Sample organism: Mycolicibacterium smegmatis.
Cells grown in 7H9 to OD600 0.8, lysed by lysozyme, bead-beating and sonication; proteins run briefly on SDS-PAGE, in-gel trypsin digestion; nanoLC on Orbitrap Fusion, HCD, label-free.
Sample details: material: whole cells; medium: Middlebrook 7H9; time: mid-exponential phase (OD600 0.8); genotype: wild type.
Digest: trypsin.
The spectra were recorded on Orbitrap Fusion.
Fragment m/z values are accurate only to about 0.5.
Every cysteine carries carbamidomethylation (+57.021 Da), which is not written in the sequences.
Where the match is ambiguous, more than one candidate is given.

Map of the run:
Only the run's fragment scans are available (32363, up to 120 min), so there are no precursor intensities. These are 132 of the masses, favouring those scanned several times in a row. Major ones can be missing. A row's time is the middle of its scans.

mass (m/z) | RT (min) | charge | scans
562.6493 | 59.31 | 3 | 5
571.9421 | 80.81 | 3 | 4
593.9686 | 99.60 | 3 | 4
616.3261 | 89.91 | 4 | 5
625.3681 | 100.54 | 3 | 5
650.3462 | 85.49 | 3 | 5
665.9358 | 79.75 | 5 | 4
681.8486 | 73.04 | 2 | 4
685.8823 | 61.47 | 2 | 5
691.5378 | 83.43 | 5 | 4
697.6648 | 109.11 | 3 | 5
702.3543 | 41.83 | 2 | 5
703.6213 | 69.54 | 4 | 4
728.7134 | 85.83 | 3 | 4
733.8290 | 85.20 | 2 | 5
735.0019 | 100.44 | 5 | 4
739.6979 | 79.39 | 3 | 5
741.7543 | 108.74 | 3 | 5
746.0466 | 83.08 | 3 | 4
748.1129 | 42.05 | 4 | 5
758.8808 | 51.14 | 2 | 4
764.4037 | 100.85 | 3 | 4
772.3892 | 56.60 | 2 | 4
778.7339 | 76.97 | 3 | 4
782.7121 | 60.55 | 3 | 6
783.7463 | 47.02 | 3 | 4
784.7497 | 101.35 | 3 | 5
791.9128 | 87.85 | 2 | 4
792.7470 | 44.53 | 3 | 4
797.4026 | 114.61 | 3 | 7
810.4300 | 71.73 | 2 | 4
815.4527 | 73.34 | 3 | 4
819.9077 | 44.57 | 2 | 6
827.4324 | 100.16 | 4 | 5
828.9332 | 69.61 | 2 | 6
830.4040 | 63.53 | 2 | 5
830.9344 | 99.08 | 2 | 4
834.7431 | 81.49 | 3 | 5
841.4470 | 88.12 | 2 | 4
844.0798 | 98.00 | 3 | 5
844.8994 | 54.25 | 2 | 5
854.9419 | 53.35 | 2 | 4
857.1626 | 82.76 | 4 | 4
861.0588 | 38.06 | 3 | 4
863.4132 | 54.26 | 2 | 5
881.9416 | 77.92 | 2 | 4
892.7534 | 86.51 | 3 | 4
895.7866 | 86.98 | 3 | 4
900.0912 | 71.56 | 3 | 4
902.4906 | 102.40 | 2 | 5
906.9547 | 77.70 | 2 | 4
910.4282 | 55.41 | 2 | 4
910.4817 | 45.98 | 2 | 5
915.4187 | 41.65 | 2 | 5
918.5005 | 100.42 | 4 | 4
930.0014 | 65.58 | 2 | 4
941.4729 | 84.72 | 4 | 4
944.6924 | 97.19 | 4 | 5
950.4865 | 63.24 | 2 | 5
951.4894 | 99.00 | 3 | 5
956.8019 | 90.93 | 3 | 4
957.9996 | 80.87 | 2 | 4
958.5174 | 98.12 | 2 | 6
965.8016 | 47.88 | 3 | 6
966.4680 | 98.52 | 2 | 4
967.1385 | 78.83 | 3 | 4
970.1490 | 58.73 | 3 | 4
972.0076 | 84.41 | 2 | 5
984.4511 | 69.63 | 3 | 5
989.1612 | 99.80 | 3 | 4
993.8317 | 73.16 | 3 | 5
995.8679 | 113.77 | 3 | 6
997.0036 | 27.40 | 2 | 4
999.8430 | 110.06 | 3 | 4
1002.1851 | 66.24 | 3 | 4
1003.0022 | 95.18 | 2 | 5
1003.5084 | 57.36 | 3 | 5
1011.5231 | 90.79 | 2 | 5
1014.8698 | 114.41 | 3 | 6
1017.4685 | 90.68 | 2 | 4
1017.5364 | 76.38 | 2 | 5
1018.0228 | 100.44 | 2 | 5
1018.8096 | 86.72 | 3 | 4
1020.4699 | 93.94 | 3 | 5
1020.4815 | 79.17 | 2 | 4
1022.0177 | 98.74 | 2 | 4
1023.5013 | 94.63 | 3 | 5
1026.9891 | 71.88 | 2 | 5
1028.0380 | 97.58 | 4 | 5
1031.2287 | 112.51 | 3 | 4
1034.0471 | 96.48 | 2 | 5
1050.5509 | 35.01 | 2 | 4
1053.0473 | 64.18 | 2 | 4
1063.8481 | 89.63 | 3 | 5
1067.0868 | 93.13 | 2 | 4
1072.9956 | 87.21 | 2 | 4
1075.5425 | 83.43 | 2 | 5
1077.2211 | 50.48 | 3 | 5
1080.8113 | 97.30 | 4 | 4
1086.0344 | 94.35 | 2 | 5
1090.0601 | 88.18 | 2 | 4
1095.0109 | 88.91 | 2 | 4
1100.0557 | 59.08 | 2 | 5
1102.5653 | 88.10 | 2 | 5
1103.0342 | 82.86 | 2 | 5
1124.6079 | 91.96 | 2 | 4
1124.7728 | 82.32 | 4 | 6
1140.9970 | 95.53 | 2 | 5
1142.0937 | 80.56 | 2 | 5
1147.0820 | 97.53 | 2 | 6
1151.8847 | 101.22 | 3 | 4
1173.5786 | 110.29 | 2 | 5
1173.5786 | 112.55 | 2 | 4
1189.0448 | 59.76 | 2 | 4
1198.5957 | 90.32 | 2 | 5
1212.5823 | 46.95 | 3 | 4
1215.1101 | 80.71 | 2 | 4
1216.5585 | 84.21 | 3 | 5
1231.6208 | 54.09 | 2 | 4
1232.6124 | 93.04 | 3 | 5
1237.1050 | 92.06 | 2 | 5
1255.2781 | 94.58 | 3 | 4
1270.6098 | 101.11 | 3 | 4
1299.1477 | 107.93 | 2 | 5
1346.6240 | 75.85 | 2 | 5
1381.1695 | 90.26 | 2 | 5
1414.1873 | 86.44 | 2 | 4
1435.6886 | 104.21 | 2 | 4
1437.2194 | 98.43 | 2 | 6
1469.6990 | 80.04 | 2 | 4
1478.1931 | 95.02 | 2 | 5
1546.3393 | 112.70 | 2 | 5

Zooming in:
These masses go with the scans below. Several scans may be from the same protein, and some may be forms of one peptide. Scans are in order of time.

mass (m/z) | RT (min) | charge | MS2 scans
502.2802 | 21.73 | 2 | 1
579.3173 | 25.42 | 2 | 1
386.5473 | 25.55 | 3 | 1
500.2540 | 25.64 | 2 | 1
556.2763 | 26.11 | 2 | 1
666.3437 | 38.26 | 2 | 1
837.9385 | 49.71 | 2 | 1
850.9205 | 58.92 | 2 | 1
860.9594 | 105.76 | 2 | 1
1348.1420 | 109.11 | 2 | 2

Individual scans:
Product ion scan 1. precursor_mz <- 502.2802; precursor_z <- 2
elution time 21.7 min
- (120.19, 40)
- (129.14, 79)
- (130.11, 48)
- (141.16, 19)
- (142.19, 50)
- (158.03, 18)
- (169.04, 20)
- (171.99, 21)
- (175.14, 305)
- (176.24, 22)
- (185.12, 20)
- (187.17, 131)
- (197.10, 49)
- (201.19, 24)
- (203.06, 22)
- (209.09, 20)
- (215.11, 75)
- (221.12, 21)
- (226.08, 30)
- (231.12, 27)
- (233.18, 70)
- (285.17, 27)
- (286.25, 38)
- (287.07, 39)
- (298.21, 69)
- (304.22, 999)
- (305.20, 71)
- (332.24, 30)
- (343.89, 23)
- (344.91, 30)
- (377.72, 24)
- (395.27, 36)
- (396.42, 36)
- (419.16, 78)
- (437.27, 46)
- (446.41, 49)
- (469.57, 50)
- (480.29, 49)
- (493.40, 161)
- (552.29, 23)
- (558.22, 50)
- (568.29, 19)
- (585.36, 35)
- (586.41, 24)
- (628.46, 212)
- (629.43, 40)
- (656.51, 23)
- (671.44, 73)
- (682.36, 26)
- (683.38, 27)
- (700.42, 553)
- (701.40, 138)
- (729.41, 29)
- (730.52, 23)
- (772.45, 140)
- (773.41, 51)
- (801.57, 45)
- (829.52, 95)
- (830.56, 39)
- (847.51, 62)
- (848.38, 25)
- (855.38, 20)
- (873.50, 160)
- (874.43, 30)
First choice: LTTLRDER
Match confidence: high
Assignments: 175.14 (y1), 187.17 (a2), 197.10 (b2-18), 215.11 (b2), 286.25 (y2-18), 298.21 (b3-18), 304.22 (y2), 395.27 (y6^2), 419.16 (y3), 493.40 (p-18^2), 585.36 (b5), 671.44 (y5-17), 682.36 (b6-18), 683.38 (b6-17), 700.42 (b6), 701.40 (b6 13C), 772.45 (y6-17), 773.41 (y6-17 13C), 829.52 (b7), 830.56 (b7 13C), 873.50 (y7-17), 874.43 (y7-17 13C)

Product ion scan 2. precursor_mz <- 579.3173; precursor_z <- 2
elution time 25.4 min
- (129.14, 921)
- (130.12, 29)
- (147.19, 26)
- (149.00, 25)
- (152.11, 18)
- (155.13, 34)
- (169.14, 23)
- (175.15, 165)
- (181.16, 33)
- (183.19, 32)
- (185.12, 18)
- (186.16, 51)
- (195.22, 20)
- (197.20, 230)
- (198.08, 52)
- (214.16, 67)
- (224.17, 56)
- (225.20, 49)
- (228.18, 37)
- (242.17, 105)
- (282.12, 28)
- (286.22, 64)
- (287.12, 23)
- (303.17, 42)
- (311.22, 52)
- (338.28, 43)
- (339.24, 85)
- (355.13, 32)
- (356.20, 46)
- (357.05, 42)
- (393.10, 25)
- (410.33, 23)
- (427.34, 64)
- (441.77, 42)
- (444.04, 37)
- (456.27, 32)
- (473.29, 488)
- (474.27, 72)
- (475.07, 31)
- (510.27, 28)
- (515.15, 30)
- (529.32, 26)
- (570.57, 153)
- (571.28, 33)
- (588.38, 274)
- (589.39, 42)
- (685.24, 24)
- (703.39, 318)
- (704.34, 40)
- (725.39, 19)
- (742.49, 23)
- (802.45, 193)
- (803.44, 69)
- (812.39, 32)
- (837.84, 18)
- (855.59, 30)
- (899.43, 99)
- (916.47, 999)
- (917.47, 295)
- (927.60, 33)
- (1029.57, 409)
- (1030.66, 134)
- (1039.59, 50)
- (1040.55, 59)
First choice: KINVDDGIQR
Match confidence: high
Assignments: 175.15 (y1), 214.16 (a2), 224.17 (b2-18), 242.17 (b2), 303.17 (y2), 338.28 (b3-18), 339.24 (b3-17), 356.20 (b3), 427.34 (a4), 456.27 (y4-17), 473.29 (y4), 474.27 (y4 13C), 570.57 (p-18^2), 571.28 (y5-17), 588.38 (y5), 589.39 (y5 13C), 703.39 (y6), 704.34 (y6 13C), 725.39 (b7-17), 742.49 (b7), 802.45 (y7), 803.44 (y7 13C), 855.59 (b8), 899.43 (y8-17), 916.47 (y8), 917.47 (y8 13C), 1029.57 (y9), 1030.66 (y9 13C)

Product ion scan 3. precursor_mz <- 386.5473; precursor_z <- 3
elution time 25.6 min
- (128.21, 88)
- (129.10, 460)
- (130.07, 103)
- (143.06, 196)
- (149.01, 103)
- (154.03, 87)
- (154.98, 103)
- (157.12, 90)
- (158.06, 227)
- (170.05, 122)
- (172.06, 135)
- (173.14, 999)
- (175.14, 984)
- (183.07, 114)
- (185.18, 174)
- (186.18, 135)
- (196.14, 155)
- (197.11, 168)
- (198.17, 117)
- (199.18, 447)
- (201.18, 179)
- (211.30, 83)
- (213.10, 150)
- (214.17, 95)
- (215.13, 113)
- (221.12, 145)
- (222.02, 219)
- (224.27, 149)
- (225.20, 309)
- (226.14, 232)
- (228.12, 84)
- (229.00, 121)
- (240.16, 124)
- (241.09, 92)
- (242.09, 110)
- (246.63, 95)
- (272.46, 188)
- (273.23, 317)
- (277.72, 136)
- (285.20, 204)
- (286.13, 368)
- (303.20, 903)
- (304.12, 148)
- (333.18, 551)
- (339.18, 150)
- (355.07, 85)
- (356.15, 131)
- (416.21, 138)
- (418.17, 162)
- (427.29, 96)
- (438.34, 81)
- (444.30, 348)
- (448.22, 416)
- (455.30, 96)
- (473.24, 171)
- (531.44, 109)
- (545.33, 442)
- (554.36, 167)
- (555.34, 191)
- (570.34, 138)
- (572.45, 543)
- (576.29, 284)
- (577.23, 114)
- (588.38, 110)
The same neutral mass as scan 2, in a different charge state and at about the same time. The peaks in common include that scan's b2, b3, y1, y2, y4 and y5.
First choice: KINVDDGIQR
Match confidence: high
Assignments: 175.14 (y1), 242.09 (b2), 303.20 (y2), 356.15 (b3), 416.21 (y3), 455.30 (b4 or y4-18), 473.24 (y4), 570.34 (b5), 588.38 (y5)

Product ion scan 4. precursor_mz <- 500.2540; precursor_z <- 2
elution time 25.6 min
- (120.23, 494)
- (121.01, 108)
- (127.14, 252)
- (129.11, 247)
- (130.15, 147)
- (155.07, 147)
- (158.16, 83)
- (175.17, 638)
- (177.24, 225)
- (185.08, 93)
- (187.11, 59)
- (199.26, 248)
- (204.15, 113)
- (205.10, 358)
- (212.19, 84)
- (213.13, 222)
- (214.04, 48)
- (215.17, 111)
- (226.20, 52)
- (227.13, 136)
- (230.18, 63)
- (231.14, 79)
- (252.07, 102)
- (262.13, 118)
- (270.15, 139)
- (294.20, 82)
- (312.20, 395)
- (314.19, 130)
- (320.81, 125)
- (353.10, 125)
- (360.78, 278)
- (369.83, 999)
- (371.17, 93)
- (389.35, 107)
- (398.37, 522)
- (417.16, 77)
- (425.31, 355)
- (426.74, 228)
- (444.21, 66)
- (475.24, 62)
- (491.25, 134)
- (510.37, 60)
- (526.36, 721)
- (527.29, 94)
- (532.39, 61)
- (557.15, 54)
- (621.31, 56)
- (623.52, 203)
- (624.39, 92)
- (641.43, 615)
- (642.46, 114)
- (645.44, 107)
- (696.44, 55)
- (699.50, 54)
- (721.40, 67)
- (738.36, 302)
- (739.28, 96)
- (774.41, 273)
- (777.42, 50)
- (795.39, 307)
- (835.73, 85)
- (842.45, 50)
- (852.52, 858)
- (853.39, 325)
First choice: FGGPDTLHR
Match confidence: high
Assignments: 158.16 (y1-17), 175.17 (y1), 177.24 (a2), 187.11 (b2-18), 205.10 (b2), 262.13 (b3), 294.20 (y2-18), 312.20 (y2), 369.83 (y6^2), 398.37 (y7^2), 425.31 (y3), 426.74 (y8^2), 491.25 (p-18^2), 526.36 (y4), 527.29 (y4 13C), 557.15 (b6-18), 641.43 (y5), 642.46 (y5 13C), 721.40 (y6-17), 738.36 (y6), 739.28 (y6 13C), 777.42 (y7-18), 795.39 (y7), 852.52 (y8), 853.39 (y8 13C)

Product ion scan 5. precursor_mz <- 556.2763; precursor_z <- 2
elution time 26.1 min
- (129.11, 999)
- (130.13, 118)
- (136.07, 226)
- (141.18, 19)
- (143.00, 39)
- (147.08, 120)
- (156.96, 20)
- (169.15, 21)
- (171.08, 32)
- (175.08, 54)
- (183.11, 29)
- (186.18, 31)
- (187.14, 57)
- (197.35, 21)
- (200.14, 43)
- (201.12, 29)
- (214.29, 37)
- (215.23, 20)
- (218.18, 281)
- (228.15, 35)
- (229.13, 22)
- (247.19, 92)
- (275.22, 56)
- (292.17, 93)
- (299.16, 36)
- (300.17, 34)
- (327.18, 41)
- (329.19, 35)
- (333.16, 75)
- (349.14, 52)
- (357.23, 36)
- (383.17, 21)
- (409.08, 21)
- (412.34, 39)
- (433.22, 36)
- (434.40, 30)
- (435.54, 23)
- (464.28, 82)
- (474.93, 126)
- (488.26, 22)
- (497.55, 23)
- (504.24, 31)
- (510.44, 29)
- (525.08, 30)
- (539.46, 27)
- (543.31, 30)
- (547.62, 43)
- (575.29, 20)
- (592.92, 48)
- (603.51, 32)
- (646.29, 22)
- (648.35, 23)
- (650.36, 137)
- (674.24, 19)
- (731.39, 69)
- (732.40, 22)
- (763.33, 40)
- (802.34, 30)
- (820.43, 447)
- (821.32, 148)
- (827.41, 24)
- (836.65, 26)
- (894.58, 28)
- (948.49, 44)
First choice: YKGLGEMDAK
Match confidence: high
Assignments: 129.11 (y1-18), 147.08 (y1), 200.14 (y2-18), 218.18 (y2), 275.22 (b2-17), 292.17 (b2), 333.16 (y3), 349.14 (b3), 464.28 (y4), 474.93 (y9^2), 575.29 (y5-18), 648.35 (b6), 650.36 (y6), 763.33 (y7), 802.34 (y8-18), 820.43 (y8), 821.32 (y8 13C)

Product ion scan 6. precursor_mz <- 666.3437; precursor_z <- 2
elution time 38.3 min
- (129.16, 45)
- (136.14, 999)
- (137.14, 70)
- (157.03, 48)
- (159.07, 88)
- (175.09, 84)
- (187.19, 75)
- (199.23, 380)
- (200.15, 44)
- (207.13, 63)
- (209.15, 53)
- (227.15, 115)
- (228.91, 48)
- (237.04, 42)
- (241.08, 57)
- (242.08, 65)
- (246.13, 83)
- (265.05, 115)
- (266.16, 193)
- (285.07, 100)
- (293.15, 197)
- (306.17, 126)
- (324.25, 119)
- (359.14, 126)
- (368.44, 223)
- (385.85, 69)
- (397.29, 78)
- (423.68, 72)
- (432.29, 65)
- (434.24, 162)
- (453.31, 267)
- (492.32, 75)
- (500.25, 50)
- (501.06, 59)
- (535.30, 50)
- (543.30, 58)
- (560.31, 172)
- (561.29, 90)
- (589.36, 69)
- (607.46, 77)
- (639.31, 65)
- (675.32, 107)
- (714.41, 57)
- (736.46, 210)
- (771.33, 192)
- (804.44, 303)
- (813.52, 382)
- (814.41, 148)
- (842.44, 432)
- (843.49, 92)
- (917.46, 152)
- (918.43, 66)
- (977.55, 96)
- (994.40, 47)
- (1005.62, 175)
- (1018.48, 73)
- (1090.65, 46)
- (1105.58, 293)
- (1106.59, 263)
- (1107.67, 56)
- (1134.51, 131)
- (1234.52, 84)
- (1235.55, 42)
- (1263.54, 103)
First choice: LLSTIEDQGEAR
Match confidence: high
Assignments: 175.09 (y1), 199.23 (a2), 209.15 (b2-18), 227.15 (b2), 246.13 (y2), 397.29 (b4-18), 432.29 (y4), 543.30 (y5-17), 560.31 (y5), 639.31 (b6-18), 675.32 (y6), 804.44 (y7), 917.46 (y8), 918.43 (y8 13C), 1018.48 (y9), 1105.58 (y10)

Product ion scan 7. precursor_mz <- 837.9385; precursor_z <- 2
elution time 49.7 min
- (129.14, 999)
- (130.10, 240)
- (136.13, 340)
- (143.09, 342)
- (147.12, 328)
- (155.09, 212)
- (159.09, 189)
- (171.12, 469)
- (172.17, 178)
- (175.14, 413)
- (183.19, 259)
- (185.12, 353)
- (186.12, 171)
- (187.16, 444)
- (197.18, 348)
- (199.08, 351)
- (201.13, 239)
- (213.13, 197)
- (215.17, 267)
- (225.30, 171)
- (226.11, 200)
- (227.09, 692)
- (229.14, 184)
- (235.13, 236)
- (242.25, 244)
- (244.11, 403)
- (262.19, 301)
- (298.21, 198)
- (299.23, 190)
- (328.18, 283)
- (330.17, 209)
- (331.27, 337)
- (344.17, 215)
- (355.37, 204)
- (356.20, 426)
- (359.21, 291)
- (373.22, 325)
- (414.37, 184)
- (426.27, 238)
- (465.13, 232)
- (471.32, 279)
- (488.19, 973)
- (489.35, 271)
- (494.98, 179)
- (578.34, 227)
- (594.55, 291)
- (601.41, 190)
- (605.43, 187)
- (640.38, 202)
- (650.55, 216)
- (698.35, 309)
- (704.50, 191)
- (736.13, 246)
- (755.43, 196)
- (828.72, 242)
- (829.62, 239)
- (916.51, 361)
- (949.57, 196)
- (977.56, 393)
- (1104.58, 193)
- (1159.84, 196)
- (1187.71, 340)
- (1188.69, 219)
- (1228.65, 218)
First choice: KLLADVAEHPLPEEN
Match confidence: high
Assignments: 225.30 (b2-17), 242.25 (b2), 244.11 (y2-18), 262.19 (y2), 355.37 (b3), 356.20 (b7^2), 426.27 (b4), 488.19 (y4), 489.35 (y4 13C), 594.55 (b11^2), 601.41 (y5), 640.38 (b6), 698.35 (y6), 949.57 (a9), 977.56 (b9), 1187.71 (b11), 1188.69 (b11 13C)

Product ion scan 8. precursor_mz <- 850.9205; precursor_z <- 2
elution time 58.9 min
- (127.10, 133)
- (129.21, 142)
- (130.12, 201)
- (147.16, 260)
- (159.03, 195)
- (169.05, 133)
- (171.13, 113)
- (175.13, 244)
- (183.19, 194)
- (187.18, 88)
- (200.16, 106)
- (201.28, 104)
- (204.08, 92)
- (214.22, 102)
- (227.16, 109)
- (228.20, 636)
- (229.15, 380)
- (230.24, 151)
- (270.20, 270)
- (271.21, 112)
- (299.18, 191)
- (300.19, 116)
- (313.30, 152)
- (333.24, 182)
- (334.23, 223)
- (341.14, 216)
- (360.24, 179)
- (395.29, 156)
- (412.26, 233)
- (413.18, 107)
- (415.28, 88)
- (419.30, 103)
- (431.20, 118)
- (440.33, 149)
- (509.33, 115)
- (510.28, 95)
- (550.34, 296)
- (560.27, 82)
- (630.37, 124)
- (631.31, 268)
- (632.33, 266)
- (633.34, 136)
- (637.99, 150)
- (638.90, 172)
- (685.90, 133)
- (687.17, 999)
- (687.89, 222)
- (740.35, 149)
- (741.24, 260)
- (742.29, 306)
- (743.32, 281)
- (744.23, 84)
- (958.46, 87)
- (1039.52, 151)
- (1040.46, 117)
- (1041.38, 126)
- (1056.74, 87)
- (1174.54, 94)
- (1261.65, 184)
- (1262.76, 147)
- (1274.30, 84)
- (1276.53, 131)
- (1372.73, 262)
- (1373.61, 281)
First choice: GPDAVSTDDIAVEAGVGK
Match confidence: high
Assignments: 127.10 (a2), 129.21 (y1-18), 130.12 (y1-17), 147.16 (y1), 204.08 (y2), 270.20 (b3), 341.14 (b4), 360.24 (y4), 412.26 (a5), 431.20 (y5), 440.33 (b5), 509.33 (b6-18), 560.27 (y6), 631.31 (y13^2), 743.32 (b8), 744.23 (b8 13C), 958.46 (y10), 1174.54 (y12), 1261.65 (y13), 1262.76 (y13 13C)

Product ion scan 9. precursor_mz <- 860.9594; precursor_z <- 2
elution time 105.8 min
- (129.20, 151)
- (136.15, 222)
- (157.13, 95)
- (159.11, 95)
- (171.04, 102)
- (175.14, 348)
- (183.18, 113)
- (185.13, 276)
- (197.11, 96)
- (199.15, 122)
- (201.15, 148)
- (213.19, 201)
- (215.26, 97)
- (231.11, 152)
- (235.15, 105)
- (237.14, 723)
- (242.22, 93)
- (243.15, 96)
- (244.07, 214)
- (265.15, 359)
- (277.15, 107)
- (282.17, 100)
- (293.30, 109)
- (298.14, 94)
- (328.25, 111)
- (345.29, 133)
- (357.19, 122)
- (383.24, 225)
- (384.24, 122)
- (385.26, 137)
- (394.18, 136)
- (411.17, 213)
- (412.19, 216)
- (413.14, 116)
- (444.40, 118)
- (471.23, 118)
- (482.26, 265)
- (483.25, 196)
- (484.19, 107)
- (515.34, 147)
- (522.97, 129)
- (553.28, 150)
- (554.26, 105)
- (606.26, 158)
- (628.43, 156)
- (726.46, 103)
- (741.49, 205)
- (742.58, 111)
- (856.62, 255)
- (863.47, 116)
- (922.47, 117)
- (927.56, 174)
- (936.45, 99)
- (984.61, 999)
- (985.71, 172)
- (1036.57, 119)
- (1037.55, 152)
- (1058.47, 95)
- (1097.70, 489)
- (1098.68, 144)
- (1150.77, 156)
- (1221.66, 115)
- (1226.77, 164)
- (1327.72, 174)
First choice: TYETELGADLLAVVAR
Match confidence: high
Assignments: 136.15 (Y immonium), 157.13 (y1-18), 175.14 (y1), 237.14 (a2), 265.15 (b2), 328.25 (y3-17), 345.29 (y3), 394.18 (b3), 444.40 (y4), 515.34 (y5), 606.26 (b5-18), 628.43 (y6), 741.49 (y7), 742.58 (y7 13C), 856.62 (y8), 927.56 (y9), 984.61 (y10), 985.71 (y10 13C), 1097.70 (y11), 1098.68 (y11 13C), 1226.77 (y12), 1327.72 (y13)

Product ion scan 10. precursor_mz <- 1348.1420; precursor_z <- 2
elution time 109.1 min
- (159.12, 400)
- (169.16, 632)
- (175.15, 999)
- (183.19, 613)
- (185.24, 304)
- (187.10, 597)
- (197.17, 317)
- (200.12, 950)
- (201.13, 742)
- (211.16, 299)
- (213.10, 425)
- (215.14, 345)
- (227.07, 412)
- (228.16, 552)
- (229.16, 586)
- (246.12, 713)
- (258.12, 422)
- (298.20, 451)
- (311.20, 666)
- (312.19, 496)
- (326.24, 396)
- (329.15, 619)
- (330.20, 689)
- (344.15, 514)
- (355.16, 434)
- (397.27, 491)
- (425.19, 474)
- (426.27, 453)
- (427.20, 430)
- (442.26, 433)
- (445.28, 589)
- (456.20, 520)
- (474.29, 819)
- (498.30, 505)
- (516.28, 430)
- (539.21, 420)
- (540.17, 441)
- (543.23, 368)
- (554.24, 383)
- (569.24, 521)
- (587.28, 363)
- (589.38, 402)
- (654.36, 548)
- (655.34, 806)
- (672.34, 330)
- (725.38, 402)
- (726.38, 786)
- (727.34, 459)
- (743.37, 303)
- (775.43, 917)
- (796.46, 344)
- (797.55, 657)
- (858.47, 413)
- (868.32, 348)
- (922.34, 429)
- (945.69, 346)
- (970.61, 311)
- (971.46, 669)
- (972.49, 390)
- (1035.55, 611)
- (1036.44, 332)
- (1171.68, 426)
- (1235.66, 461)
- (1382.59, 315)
First choice: QVTLDDAAAADELFSILM[Oxidation]GEDVEAR
Match confidence: high
Assignments: 175.15 (y1), 200.12 (a2), 211.16 (b2-17), 228.16 (b2), 246.12 (y2), 311.20 (b3-18), 329.15 (b3), 442.26 (b4), 474.29 (y4), 539.21 (b5-18), 589.38 (y5), 654.36 (b6-18), 655.34 (b6-17), 672.34 (b6), 725.38 (b7-18), 726.38 (b7-17), 727.34 (b7-17 13C), 743.37 (b7), 775.43 (y7), 796.46 (b8-18), 922.34 (y8), 1035.55 (y9), 1036.44 (y9 13C), 1235.66 (y11), 1382.59 (y12)

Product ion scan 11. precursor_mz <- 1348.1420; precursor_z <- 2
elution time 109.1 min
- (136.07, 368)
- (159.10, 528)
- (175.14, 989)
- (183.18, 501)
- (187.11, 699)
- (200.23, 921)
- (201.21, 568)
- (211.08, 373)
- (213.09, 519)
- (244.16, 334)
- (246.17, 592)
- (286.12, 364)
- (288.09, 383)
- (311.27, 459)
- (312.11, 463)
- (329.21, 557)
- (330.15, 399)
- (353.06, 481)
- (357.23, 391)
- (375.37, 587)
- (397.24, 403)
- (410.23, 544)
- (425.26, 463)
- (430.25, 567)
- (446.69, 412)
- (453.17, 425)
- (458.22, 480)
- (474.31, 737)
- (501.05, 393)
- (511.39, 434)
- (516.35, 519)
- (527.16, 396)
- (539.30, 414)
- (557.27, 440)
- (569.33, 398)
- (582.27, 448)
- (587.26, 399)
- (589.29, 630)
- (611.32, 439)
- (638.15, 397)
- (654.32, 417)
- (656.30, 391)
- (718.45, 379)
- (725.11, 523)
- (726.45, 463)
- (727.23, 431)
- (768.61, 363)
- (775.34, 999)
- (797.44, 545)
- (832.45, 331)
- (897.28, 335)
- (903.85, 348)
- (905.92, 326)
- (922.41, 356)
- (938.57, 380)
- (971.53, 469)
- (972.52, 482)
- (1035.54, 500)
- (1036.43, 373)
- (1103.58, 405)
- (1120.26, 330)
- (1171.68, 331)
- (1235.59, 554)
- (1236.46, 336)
Same precursor as scan 10 and at about the same time. Shared peaks include scan 10's y1, y2, y4, y5, y7, y8, y9 and y11.
First choice: QVTLDDAAAADELFSILM[Oxidation]GEDVEAR
Match confidence: high
Assignments: 175.14 (y1), 200.23 (a2), 211.08 (b2-17), 246.17 (y2), 329.21 (b3), 425.26 (b4-17), 474.31 (y4), 539.30 (b5-18), 557.27 (b5), 589.29 (y5), 654.32 (b6-18), 718.45 (y6), 775.34 (y7), 905.92 (y16^2), 922.41 (y8), 1035.54 (y9), 1036.43 (y9 13C), 1235.59 (y11), 1236.46 (y11 13C)

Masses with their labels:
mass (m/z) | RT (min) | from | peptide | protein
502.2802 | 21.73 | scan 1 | LTTLRDER | upp
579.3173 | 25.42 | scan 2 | KINVDDGIQR | gyrB
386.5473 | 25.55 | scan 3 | KINVDDGIQR | gyrB
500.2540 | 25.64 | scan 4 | FGGPDTLHR | Transcriptional regulator, TetR family protein (A0QR78)
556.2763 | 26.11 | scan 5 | YKGLGEMDAK | gyrB
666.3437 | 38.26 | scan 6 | LLSTIEDQGEAR | MarR-family transcriptional regulator (I7GC92)
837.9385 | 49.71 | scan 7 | KLLADVAEHPLPEEN | MarR-family transcriptional regulator (I7GC92)
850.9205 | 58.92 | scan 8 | GPDAVSTDDIAVEAGVGK | Transcriptional regulator, TetR family protein (A0QR78)
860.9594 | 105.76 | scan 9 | TYETELGADLLAVVAR | MarR-family transcriptional regulator (I7GC92)
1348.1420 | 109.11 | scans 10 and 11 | QVTLDDAAAADELFSILM[Oxidation]GEDVEAR | gyrB

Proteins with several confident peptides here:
- Scans 2, 3, 5, 10 and 11: 3 peptides of DNA gyrase subunit B (gyrB, A0QNE0). These scans cover residues 600-619 and 635-659 of its 675 residues.
- Scans 4 and 8: 2 peptides of Transcriptional regulator, TetR family protein (MSMEG_1015, A0QR78). These scans cover residues 45-62 and 137-145 of its 204 residues.
- Scans 6, 7 and 9: 3 peptides of MarR-family transcriptional regulator (MSMEI_4361, I7GC92). These scans cover residues 12-27, 47-58 and 145-159 of its 159 residues.